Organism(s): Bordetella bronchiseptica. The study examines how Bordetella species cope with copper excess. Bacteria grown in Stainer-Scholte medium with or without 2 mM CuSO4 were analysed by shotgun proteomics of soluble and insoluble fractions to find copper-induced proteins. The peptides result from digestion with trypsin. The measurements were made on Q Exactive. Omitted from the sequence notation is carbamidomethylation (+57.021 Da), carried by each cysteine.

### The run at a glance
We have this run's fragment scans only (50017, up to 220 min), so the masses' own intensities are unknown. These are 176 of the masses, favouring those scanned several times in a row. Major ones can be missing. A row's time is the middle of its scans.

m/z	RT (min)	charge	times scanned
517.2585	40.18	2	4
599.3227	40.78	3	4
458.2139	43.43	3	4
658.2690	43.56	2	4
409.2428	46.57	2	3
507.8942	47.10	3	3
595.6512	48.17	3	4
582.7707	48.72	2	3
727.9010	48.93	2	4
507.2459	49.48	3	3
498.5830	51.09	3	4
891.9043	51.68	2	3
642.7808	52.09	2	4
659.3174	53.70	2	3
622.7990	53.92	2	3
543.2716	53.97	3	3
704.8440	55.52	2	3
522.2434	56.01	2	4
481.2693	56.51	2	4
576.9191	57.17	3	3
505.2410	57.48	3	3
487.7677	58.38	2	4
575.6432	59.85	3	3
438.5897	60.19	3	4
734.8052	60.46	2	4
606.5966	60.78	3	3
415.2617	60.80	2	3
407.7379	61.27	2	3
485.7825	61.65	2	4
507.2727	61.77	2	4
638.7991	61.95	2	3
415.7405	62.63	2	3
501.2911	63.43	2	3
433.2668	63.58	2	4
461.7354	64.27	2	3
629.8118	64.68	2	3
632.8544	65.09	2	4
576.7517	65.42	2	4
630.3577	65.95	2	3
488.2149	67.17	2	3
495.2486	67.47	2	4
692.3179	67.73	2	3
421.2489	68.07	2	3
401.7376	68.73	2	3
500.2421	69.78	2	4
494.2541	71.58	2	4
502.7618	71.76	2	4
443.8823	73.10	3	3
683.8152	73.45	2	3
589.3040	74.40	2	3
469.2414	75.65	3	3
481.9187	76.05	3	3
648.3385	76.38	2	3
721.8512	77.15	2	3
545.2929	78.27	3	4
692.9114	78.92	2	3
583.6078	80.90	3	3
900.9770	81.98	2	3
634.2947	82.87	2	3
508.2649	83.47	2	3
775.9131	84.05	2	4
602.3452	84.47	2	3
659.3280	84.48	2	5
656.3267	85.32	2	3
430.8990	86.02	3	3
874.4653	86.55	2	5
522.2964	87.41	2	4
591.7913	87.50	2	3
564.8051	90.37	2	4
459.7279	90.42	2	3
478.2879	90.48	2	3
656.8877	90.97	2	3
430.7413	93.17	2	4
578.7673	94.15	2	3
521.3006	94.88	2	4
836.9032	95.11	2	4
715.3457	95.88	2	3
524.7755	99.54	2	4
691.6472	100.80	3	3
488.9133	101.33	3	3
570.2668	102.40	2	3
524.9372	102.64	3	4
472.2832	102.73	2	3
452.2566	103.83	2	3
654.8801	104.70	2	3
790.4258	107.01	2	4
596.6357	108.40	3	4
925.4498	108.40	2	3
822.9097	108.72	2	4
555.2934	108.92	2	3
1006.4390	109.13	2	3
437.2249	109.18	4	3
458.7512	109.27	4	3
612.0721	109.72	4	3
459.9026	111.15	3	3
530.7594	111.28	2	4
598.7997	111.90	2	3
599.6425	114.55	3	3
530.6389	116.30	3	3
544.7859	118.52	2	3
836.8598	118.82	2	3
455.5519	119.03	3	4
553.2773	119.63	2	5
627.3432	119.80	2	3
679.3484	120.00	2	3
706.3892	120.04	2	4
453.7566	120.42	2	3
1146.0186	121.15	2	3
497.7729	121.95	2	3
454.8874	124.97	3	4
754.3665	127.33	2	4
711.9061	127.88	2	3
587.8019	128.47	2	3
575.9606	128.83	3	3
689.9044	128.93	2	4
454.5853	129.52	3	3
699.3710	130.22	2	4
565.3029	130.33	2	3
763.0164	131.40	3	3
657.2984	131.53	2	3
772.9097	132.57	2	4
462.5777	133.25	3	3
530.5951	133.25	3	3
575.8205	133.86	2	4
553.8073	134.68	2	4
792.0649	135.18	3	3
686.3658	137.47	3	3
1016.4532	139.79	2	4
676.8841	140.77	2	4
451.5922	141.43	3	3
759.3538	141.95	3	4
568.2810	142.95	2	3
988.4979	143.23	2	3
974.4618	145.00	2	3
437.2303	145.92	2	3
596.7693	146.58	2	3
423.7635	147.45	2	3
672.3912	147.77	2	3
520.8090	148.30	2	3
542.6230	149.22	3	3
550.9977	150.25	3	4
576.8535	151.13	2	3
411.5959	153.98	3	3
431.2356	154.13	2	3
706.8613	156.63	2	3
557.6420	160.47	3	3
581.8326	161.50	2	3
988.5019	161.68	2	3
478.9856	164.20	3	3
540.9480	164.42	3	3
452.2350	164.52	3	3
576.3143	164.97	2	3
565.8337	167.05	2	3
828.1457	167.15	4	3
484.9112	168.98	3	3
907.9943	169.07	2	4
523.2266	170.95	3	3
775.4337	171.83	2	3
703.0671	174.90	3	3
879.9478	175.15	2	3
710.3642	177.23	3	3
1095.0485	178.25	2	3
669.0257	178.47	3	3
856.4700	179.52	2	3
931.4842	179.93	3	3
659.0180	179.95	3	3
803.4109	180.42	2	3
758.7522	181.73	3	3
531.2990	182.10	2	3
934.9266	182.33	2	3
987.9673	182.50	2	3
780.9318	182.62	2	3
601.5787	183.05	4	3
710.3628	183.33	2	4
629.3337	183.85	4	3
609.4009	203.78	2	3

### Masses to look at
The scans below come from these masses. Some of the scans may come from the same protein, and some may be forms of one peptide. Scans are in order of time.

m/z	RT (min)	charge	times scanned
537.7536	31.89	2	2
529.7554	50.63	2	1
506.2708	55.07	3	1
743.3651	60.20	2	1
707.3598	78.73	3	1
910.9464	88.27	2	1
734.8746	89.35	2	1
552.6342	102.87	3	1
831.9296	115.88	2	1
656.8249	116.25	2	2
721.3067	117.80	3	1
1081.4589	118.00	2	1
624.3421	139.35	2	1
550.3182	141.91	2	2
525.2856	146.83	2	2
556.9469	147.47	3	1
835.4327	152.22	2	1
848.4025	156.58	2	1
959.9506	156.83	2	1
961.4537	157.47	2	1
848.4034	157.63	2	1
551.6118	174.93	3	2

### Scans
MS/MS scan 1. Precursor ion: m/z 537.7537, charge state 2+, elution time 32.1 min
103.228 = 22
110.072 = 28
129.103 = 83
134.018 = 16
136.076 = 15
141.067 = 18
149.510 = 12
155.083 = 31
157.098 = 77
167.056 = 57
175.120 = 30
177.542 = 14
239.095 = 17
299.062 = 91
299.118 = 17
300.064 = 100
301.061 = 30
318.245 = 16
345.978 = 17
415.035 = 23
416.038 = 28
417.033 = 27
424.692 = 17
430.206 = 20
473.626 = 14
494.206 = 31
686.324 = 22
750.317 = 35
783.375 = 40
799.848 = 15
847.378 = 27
Putative peptide: GVAPGAQGM[Oxidation]DR
Reliability: 99%
Other contenders: none found
Ion assignments: 175.120 = y_1, 494.206 = y_4, 750.317 = y_7, 847.378 = y_8, 157.098 = b_2, 430.206 = y_4-CH4SO, 686.324 = y_7-CH4SO, 783.375 = y_8-CH4SO, 129.103 = a_2

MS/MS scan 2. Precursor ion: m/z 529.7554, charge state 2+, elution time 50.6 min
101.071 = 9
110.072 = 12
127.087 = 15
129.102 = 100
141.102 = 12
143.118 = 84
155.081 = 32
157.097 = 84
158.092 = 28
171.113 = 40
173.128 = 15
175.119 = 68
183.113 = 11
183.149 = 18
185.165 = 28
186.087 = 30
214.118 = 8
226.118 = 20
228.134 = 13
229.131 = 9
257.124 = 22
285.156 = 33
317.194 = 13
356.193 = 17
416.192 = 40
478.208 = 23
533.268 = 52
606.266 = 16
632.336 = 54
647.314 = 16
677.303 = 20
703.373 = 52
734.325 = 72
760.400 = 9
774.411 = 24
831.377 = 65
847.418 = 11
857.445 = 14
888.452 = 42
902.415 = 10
Against scan 1, this peptide measures about 16.00 Da lighter. Shared peaks include that scan's b_2 and y_1. Moved by the same mass: scan 1's y_4 to 478.208, y_7 to 734.325, y_8 to 831.377.
Putative peptide: GVAPGAQGMDR
Reliability: 99%
Other contenders: none found
Ion assignments: 175.119 = y_1, 478.208 = y_4, 606.266 = y_5, 677.303 = y_6, 734.325 = y_7, 831.377 = y_8, 416.192 = y_8(2+), 902.415 = y_9, 157.097 = b_2, 228.134 = b_3, 158.092 = y_1-NH3, 129.102 = a_2, 127.087 = PG-CO internal, 143.118 = VA-CO internal, 155.081 = PG internal, 171.113 = VA internal, 186.087 = QG internal, 226.118 = APG internal, 257.124 = GAQ internal, 101.071 = immonium Q

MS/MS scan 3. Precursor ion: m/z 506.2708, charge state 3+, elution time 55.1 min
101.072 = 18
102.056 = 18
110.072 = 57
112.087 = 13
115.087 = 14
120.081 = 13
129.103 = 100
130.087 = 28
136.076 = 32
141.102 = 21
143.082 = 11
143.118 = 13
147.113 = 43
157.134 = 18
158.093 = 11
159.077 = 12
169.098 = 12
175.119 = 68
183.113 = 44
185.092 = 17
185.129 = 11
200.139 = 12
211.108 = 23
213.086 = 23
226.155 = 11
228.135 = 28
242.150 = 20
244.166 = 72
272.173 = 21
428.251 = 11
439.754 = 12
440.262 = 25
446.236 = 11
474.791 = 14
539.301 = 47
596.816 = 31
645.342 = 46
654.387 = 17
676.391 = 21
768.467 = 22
Putative peptide: LNPDAQGQPRPPAR
Reliability: 90%
Other contenders: none found
Ion assignments: 175.119 = y_1, 440.262 = y_4, 439.754 = y_8(2+), 539.301 = y_10(2+), 596.816 = y_11(2+), 645.342 = y_12(2+), 228.135 = b_2, 158.093 = y_1-NH3, 676.391 = y_6-NH3, 211.108 = b_2-NH3, 200.139 = a_2, 101.072 = immonium Q, 112.087 = immonium R-NH3

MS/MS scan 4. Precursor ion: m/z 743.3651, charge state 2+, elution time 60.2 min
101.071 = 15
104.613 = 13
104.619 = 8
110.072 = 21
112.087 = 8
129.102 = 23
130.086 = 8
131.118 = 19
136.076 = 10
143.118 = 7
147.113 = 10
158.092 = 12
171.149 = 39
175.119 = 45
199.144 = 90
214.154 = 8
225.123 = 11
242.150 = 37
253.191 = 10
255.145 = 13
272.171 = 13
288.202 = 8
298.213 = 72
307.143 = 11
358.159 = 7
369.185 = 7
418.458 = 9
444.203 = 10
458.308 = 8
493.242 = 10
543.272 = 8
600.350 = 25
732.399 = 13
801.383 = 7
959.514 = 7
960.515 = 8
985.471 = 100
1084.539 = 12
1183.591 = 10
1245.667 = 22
Putative peptide: no peptide assigned

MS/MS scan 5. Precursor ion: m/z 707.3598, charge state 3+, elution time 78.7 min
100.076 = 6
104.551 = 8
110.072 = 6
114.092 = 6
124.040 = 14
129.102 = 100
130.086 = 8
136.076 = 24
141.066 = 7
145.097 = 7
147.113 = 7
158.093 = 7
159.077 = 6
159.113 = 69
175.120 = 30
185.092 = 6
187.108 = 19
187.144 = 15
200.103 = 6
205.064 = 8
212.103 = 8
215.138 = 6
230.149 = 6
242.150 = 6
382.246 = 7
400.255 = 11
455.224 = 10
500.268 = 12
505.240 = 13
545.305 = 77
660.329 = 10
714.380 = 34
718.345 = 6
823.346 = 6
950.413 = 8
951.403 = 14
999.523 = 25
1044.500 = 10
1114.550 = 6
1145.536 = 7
Putative peptide: ATKVDGIYSADPNKDPTATR
Reliability: 90%
Other contenders: none found
Ion assignments: 175.120 = y_1, 545.305 = y_5, 660.329 = y_6, 999.523 = y_9, 500.268 = y_9(2+), 1114.550 = y_10, 718.345 = y_13(2+), 400.255 = b_4, 158.093 = y_1-NH3, 382.246 = b_4-H2O, 145.097 = a_2, 455.224 = DPNK internal, 136.076 = immonium Y

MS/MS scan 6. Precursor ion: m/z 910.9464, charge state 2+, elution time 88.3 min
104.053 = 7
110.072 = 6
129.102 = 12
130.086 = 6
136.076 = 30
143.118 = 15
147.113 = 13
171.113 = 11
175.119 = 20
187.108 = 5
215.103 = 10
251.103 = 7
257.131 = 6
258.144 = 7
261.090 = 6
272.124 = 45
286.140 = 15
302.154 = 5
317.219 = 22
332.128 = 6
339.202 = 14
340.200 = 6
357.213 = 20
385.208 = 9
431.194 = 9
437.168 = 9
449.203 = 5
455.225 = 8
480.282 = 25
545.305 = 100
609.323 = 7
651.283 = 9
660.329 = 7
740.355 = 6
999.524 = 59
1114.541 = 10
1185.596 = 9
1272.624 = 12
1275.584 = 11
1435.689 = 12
Putative peptide: VDGIYSADPNKDPTATR via the M+1 peak
Reliability: 99%
Other contenders: none found
Ion assignments: 175.119 = y_1, 545.305 = y_5, 660.329 = y_6, 999.524 = y_9, 1114.541 = y_10, 1185.596 = y_11, 1272.624 = y_12, 1435.689 = y_13, 215.103 = b_2, 272.124 = b_3, 385.208 = b_4, 1275.584 = b_12, 187.108 = a_2, 357.213 = a_4, 143.118 = GI-CO internal, 171.113 = GI internal, 251.103 = YS internal, 286.140 = DGI internal, 340.200 = PNK internal, 437.168 = YSAD internal, 449.203 = DGIY internal, 455.225 = DPNK internal, 136.076 = immonium Y

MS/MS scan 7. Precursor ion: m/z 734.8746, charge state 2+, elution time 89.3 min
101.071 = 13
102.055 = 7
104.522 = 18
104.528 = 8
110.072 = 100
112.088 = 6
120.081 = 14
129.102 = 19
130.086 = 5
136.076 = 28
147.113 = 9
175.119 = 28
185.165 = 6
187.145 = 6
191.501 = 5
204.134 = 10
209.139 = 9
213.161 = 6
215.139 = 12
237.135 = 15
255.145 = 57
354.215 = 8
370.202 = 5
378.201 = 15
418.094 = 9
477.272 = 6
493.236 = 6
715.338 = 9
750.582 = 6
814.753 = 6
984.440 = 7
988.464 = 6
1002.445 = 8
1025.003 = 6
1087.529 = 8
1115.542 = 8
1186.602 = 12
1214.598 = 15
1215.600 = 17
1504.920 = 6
Putative peptide: RAVSGEDEGTLVHV
Reliability: 90%
Other contenders: none found
Ion assignments: 255.145 = y_2, 354.215 = y_3, 715.338 = b_7, 1002.445 = b_10, 1115.542 = b_11, 1214.598 = b_12, 237.135 = y_2-H2O, 984.440 = b_10-H2O, 1186.602 = a_12, 102.055 = immonium E, 110.072 = immonium H, 112.088 = immonium R-NH3, 1215.600 = b_12 M+1

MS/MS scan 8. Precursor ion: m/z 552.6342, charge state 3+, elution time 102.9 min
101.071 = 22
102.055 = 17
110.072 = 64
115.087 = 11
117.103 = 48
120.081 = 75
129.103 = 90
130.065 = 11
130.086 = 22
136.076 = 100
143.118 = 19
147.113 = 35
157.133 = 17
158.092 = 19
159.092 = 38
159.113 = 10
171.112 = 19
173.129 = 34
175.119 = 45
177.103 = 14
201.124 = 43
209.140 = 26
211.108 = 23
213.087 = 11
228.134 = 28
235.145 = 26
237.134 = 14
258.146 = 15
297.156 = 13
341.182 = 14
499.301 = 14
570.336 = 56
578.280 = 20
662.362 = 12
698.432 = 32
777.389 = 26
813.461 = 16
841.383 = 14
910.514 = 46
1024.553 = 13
Putative peptide: VQSLGFNPDKPAQVR
Reliability: 99%
Other contenders: none found
Ion assignments: 175.119 = y_1, 570.336 = y_5, 698.432 = y_6, 813.461 = y_7, 910.514 = y_8, 1024.553 = y_9, 228.134 = b_2, 158.092 = y_1-NH3, 662.362 = y_12-H2O(2+), 211.108 = b_2-NH3, 297.156 = b_3-H2O, 258.146 = SLG internal, 341.182 = PDK internal, 101.071 = immonium Q, 120.081 = immonium F

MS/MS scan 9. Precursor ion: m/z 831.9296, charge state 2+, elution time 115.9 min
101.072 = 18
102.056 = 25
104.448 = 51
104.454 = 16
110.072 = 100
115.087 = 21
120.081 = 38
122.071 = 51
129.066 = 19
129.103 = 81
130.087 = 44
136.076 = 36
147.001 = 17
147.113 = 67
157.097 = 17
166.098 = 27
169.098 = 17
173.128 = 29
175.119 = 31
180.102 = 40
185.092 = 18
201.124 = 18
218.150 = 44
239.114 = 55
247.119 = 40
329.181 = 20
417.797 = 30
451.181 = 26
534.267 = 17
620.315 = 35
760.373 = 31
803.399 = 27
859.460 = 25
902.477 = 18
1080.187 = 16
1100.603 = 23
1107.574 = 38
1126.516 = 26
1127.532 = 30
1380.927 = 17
Putative peptide: unassigned

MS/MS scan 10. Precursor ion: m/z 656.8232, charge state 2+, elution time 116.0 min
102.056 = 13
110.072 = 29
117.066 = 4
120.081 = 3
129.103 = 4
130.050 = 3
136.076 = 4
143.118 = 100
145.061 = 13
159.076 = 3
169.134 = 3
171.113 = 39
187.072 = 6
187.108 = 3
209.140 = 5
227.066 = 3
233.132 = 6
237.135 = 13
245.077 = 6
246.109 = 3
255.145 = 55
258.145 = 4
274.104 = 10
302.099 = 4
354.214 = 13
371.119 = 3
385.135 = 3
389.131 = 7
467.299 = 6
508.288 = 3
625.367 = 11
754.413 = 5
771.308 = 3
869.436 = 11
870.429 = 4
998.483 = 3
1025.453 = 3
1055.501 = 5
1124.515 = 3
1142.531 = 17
Putative peptide: AVSGEDEGTLVHV
Reliability: 99%
Other contenders: none found
Ion assignments: 255.145 = y_2, 354.214 = y_3, 467.299 = y_4, 625.367 = y_6, 754.413 = y_7, 869.436 = y_8, 998.483 = y_9, 1055.501 = y_10, 1142.531 = y_11, 171.113 = b_2, 258.145 = b_3, 237.135 = y_2-H2O, 1124.515 = y_11-H2O, 143.118 = a_2, 117.066 = SG-CO internal, 145.061 = SG internal, 159.076 = GT internal, 187.072 = GE internal, 187.108 = VS internal, 227.066 = ED-H2O internal, 245.077 = ED internal, 274.104 = SGE internal, 302.099 = GED internal, 389.131 = SGED internal, 102.056 = immonium E, 110.072 = immonium H

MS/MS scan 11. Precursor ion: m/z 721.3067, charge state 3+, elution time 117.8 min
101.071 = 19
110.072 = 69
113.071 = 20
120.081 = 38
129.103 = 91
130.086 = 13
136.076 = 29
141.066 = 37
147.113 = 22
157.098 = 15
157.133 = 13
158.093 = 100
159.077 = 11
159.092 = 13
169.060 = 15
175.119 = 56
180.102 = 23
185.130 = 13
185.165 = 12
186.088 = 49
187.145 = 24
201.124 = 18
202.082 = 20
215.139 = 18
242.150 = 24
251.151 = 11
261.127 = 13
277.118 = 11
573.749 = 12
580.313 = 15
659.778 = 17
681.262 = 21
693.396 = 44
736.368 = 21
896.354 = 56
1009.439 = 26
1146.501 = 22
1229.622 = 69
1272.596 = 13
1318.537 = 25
Putative peptide: NANSNETIGDHLSQWCCR
Reliability: 90%
Other contenders: none found
Ion assignments: 175.119 = y_1, 681.262 = y_4, 896.354 = y_6, 1009.439 = y_7, 1146.501 = y_8, 573.749 = y_8(2+), 1318.537 = y_10, 659.778 = y_10(2+), 186.088 = b_2, 169.060 = b_2-NH3, 158.093 = a_2, 187.145 = TI-CO internal, 201.124 = LS internal, 202.082 = NS internal, 215.139 = TI internal, 251.151 = HL internal, 101.071 = immonium Q, 110.072 = immonium H, 159.092 = immonium W

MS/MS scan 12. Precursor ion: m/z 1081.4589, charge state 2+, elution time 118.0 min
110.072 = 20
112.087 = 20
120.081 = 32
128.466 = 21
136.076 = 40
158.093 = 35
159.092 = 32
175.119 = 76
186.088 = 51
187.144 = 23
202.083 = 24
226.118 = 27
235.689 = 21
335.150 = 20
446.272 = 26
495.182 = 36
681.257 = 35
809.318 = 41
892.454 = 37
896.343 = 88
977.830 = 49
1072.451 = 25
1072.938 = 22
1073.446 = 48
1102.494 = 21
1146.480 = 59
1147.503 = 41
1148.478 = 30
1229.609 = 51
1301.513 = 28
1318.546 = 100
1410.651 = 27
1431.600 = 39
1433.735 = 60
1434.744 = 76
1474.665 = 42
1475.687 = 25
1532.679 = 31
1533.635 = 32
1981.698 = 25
The same neutral mass as scan 11, in a different charge state and at about the same time. Recurring here: scan 11's b_2, y_1, y_4, y_6, y_8 and y_10.
Putative peptide: NANSNETIGDHLSQWCCR
Reliability: 99%
Other contenders: none found
Ion assignments: 175.119 = y_1, 335.150 = y_2, 495.182 = y_3, 681.257 = y_4, 809.318 = y_5, 896.343 = y_6, 1146.480 = y_8, 1318.546 = y_10, 1532.679 = y_12, 186.088 = b_2, 1301.513 = y_10-NH3, 158.093 = a_2, 1072.451 = precursor-H2O(2+), 1072.938 = precursor-NH3(2+), 202.083 = NS internal, 110.072 = immonium H, 112.087 = immonium R-NH3, 159.092 = immonium W, 1073.446 = precursor-NH3(2+) M+1

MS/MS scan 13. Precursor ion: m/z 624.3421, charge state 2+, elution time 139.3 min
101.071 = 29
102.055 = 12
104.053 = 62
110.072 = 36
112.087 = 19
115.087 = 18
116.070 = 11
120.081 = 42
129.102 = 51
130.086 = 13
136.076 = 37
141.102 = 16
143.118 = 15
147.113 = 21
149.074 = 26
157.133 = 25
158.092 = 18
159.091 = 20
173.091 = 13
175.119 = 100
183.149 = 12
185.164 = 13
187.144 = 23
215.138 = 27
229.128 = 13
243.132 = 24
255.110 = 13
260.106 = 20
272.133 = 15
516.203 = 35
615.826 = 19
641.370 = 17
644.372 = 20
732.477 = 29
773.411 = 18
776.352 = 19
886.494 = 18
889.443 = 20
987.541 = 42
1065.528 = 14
Putative peptide: RDEDFLIIAR
Reliability: 99%
Other contenders: none found
Ion assignments: 175.119 = y_1, 732.477 = y_6, 272.133 = b_2, 516.203 = b_4, 776.352 = b_6, 889.443 = b_7, 158.092 = y_1-NH3, 229.128 = y_2-NH3, 255.110 = b_2-NH3, 615.826 = precursor-NH3(2+), 102.055 = immonium E, 112.087 = immonium R-NH3, 120.081 = immonium F
Likely co-fragmented peptide: MQTLELINER/2 at m/z 623.83, with 260.106 = b_2, 644.372 = y_5, 773.411 = y_6, 886.494 = y_7, 987.541 = y_8

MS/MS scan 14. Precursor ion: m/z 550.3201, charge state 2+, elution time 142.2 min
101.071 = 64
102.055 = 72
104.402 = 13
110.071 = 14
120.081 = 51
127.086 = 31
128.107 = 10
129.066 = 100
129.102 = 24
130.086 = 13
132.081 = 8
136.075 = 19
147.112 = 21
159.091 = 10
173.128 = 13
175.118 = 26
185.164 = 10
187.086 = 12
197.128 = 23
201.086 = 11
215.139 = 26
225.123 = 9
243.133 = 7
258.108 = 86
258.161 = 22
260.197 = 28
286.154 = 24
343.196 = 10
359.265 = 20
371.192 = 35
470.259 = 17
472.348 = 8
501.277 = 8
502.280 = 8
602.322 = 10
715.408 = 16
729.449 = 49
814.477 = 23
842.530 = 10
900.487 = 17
Putative peptide: GAEIGAEIVLK
Reliability: 99%
Other contenders: none found
Ion assignments: 147.112 = y_1, 260.197 = y_2, 359.265 = y_3, 472.348 = y_4, 729.449 = y_7, 842.530 = y_8, 129.066 = b_2, 258.108 = b_3, 371.192 = b_4, 129.102 = y_1-H2O, 130.086 = y_1-NH3, 101.071 = a_2, 343.196 = a_4, 201.086 = AE internal, 215.139 = EI-CO internal, 225.123 = EI-H2O internal, 243.133 = EI internal, 102.055 = immonium E
Likely co-fragmented peptide: VWVLTPTGAR/2 at m/z 550.32, with 175.118 = y_1, 286.154 = b_2, 501.277 = y_5, 602.322 = y_6, 715.408 = y_7, 814.477 = y_8

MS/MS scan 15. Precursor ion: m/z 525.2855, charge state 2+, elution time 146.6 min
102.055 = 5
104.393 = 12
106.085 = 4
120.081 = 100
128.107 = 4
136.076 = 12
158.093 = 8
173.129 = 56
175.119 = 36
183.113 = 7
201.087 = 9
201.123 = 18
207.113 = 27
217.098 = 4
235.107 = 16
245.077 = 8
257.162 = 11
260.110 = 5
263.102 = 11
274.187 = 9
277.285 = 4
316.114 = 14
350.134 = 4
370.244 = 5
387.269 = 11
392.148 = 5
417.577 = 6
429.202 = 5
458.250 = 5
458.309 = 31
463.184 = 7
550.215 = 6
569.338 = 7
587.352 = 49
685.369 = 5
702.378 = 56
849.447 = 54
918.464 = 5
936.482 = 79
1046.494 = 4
Putative peptide: ISFDEAIVR
Reliability: 99%
Other contenders: none found
Ion assignments: 175.119 = y_1, 274.187 = y_2, 387.269 = y_3, 458.309 = y_4, 587.352 = y_5, 702.378 = y_6, 849.447 = y_7, 936.482 = y_8, 201.123 = b_2, 158.093 = y_1-NH3, 257.162 = y_2-NH3, 370.244 = y_3-NH3, 569.338 = y_5-H2O, 918.464 = y_8-H2O, 183.113 = b_2-H2O, 173.129 = a_2, 201.087 = EA internal, 207.113 = SF-CO internal, 217.098 = SF-H2O internal, 235.107 = SF internal, 245.077 = DE internal, 263.102 = FD internal, 316.114 = DEA internal, 350.134 = SFD internal, 392.148 = FDE internal, 429.202 = DEAI internal, 463.184 = FDEA internal, 102.055 = immonium E, 120.081 = immonium F

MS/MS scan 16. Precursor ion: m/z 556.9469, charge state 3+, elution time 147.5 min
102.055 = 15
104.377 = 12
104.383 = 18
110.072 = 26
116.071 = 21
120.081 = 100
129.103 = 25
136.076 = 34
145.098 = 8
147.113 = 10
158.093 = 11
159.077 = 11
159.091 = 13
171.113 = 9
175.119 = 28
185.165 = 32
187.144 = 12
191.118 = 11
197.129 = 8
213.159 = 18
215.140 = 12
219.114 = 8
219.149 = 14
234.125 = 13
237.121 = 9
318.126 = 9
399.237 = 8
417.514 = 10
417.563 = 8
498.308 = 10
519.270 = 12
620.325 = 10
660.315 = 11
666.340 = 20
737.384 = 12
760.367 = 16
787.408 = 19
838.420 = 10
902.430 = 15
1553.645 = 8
Putative peptide: RLEVM[Oxidation]DATAFALCR
Reliability: 99%
Other contenders: none found
Ion assignments: 175.119 = y_1, 519.270 = y_4, 666.340 = y_5, 737.384 = y_6, 838.420 = y_7, 399.237 = b_3, 498.308 = b_4, 760.367 = b_6, 158.093 = y_1-NH3, 318.126 = y_2-NH3, 191.118 = b_3-H2O(2+), 102.055 = immonium E, 120.081 = immonium F

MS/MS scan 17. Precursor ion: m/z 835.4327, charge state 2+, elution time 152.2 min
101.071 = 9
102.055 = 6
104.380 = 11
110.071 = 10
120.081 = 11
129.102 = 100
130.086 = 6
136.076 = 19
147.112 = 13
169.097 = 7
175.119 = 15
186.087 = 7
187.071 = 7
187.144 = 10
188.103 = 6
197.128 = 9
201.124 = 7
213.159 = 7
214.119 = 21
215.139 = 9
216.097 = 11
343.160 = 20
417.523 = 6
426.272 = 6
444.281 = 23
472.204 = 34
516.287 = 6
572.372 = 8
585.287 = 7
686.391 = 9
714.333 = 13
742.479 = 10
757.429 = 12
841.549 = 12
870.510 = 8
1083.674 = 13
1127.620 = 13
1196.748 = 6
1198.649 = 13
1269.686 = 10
Putative peptide: NTGQAAQEIAGLAQAAR
Reliability: 99%
Other contenders: none found
Ion assignments: 175.119 = y_1, 516.287 = y_5, 686.391 = y_7, 757.429 = y_8, 870.510 = y_9, 1127.620 = y_11, 1198.649 = y_12, 1269.686 = y_13, 216.097 = b_2, 188.103 = a_2, 101.071 = immonium Q, 102.055 = immonium E

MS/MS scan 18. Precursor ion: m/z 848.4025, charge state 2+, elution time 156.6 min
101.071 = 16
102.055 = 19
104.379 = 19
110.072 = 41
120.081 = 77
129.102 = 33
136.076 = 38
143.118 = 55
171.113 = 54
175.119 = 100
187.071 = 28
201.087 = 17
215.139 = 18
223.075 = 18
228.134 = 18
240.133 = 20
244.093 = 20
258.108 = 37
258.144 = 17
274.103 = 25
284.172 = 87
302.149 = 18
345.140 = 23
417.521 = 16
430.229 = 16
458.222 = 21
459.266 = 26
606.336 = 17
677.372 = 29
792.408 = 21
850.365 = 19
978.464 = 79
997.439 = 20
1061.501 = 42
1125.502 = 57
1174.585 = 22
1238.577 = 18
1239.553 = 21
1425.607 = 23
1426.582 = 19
Putative peptide: LSGEALM[Oxidation]GEDAFGINR
Reliability: 99%
Other contenders: none found
Ion assignments: 175.119 = y_1, 459.266 = y_4, 606.336 = y_5, 677.372 = y_6, 792.408 = y_7, 978.464 = y_9, 1125.502 = y_10, 1238.577 = y_11, 258.144 = b_3, 458.222 = b_5, 1061.501 = y_10-CH4SO, 1174.585 = y_11-CH4SO, 240.133 = b_3-H2O, 430.229 = a_5, 258.108 = GEA internal, 274.103 = SGE internal, 345.140 = SGEA internal, 102.055 = immonium E, 120.081 = immonium F

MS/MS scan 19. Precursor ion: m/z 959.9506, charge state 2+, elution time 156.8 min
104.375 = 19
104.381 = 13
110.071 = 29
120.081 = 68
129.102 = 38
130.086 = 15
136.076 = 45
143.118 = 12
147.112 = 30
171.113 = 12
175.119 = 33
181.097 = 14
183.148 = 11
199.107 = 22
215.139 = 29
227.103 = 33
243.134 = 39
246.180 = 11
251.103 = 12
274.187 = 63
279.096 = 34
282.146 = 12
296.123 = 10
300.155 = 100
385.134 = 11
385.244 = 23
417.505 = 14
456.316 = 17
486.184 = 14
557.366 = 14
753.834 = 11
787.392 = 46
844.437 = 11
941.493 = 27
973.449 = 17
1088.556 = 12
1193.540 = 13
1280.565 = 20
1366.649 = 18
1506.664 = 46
Putative peptide: LEGLPESGYGEPVSDDVR
Reliability: 99%
Other contenders: none found
Ion assignments: 175.119 = y_1, 274.187 = y_2, 787.392 = y_7, 973.449 = y_9, 1193.540 = y_11, 1280.565 = y_12, 1506.664 = y_14, 753.834 = y_14(2+), 243.134 = b_2, 300.155 = b_3, 282.146 = b_3-H2O, 215.139 = a_2, 143.118 = GL-CO internal, 171.113 = GL internal, 199.107 = PE-CO internal, 227.103 = PE internal, 136.076 = immonium Y

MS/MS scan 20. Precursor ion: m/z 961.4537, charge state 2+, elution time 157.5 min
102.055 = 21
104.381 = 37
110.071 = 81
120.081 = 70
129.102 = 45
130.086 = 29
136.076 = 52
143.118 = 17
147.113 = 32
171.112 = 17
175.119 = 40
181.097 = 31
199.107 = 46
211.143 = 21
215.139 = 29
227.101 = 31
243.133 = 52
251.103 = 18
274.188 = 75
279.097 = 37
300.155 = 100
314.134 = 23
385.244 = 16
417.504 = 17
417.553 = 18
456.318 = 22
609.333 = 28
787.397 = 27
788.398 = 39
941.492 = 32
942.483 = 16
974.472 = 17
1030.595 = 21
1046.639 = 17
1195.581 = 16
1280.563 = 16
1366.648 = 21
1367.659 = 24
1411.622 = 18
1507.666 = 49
Putative peptide: LEGLPESGYGEPVSDDVR via the M+3 peak
Reliability: 75%
Other contenders: none found
Ion assignments: 175.119 = y_1, 274.188 = y_2, 787.397 = y_7, 1280.563 = y_12, 243.133 = b_2, 300.155 = b_3, 215.139 = a_2, 314.134 = PES internal, 102.055 = immonium E, 136.076 = immonium Y, 788.398 = y_7 M+1

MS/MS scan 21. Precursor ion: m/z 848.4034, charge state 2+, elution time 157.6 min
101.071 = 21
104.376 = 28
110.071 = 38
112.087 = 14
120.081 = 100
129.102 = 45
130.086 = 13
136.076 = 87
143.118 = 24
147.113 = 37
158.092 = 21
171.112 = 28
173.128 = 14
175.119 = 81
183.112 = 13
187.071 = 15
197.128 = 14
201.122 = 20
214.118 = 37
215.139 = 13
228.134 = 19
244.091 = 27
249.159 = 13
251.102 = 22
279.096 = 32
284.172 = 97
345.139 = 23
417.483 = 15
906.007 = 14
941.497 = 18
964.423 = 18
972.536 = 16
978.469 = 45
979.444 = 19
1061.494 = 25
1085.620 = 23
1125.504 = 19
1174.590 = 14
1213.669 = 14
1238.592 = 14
Same precursor as scan 18. Recurring here: scan 18's y_1, y_9, y_10 and y_11.
Putative peptide: LSGEALM[Oxidation]GEDAFGINR
Reliability: 90%
Other contenders: none found
Ion assignments: 175.119 = y_1, 978.469 = y_9, 1125.504 = y_10, 1238.592 = y_11, 201.122 = b_2, 158.092 = y_1-NH3, 1174.590 = y_11-CH4SO, 183.112 = b_2-H2O, 173.128 = a_2, 345.139 = SGEA internal, 112.087 = immonium R-NH3, 120.081 = immonium F

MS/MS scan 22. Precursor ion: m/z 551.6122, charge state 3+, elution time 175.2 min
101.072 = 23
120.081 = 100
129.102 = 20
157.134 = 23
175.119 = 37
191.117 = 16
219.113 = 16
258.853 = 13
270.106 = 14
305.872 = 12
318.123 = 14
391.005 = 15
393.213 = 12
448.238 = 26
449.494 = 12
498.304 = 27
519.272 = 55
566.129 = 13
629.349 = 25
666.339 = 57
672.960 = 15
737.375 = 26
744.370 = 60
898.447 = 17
Against scan 16, this peptide measures about 16.00 Da lighter. Recurring here: scan 16's b_4, y_1, y_4, y_5 and y_6. Shifted by that mass: scan 16's b_6 to 744.370.
Putative peptide: RLEVMDATAFALCR
Reliability: 99%
Other contenders: none found
Ion assignments: 175.119 = y_1, 448.238 = y_3, 519.272 = y_4, 666.339 = y_5, 737.375 = y_6, 498.304 = b_4, 629.349 = b_5, 744.370 = b_6, 318.123 = y_2-NH3, 191.117 = b_3-H2O(2+), 898.447 = b_8-H2O, 219.113 = AF internal, 120.081 = immonium F

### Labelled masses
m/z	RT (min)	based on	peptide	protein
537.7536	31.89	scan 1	GVAPGAQGM[Oxidation]DR	pyrH
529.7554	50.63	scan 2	GVAPGAQGMDR	pyrH
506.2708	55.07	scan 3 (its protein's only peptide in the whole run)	LNPDAQGQPRPPAR	Putative 3-methyladenine DNA glycosylase (A0ABR4RIR7) (rests on one peptide)
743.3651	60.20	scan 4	not assigned	-
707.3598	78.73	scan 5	ATKVDGIYSADPNKDPTATR	pyrH
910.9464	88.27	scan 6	VDGIYSADPNKDPTATR via the M+1 peak	pyrH
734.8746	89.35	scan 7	RAVSGEDEGTLVHV	pyrH
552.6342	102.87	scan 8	VQSLGFNPDKPAQVR	Exported protein (A0A0H3LGJ1)
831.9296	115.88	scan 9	not assigned	-
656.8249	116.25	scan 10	AVSGEDEGTLVHV	pyrH
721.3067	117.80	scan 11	NANSNETIGDHLSQWCCR	DUF484 family protein (A0A0H3LGK8)
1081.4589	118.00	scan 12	NANSNETIGDHLSQWCCR	DUF484 family protein (A0A0H3LGK8)
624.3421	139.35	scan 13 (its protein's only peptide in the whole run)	RDEDFLIIAR	Carboxyvinyl-carboxyphosphonate phosphorylmutase (A0ABR4RB14) (rests on one peptide)
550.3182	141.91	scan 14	GAEIGAEIVLK	pyrH
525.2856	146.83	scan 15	ISFDEAIVR	pyrH
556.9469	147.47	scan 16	RLEVM[Oxidation]DATAFALCR	pyrH
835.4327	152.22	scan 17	NTGQAAQEIAGLAQAAR	Exported protein (A0A0H3LGJ1)
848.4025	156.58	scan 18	LSGEALM[Oxidation]GEDAFGINR	pyrH
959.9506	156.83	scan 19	LEGLPESGYGEPVSDDVR	DUF484 family protein (A0A0H3LGK8)
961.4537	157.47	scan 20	LEGLPESGYGEPVSDDVR via the M+3 peak (uncertain)	DUF484 family protein (A0A0H3LGK8), if the peptide is right
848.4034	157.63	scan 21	LSGEALM[Oxidation]GEDAFGINR	pyrH
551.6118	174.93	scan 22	RLEVMDATAFALCR	pyrH

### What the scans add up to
- Scans 1, 2, 5, 6, 7, 10, 14, 15, 16, 18, 21 and 22: 9 peptides of Uridylate kinase (pyrH, Q7WJ92). These scans cover residues 13-28, 60-70, 150-180, 184-206 and 225-238 of its 238 residues.
- Scans 8 and 17: 2 peptides of Exported protein (BB0165, A0A0H3LGJ1). These scans cover residues 65-79 and 212-228 of its 315 residues.
- Scans 11, 12 and 19: 2 peptides of DUF484 family protein (BB0191, A0A0H3LGK8). These scans cover residues 74-91 and 125-142 of its 230 residues. Scan 20 may belong here too.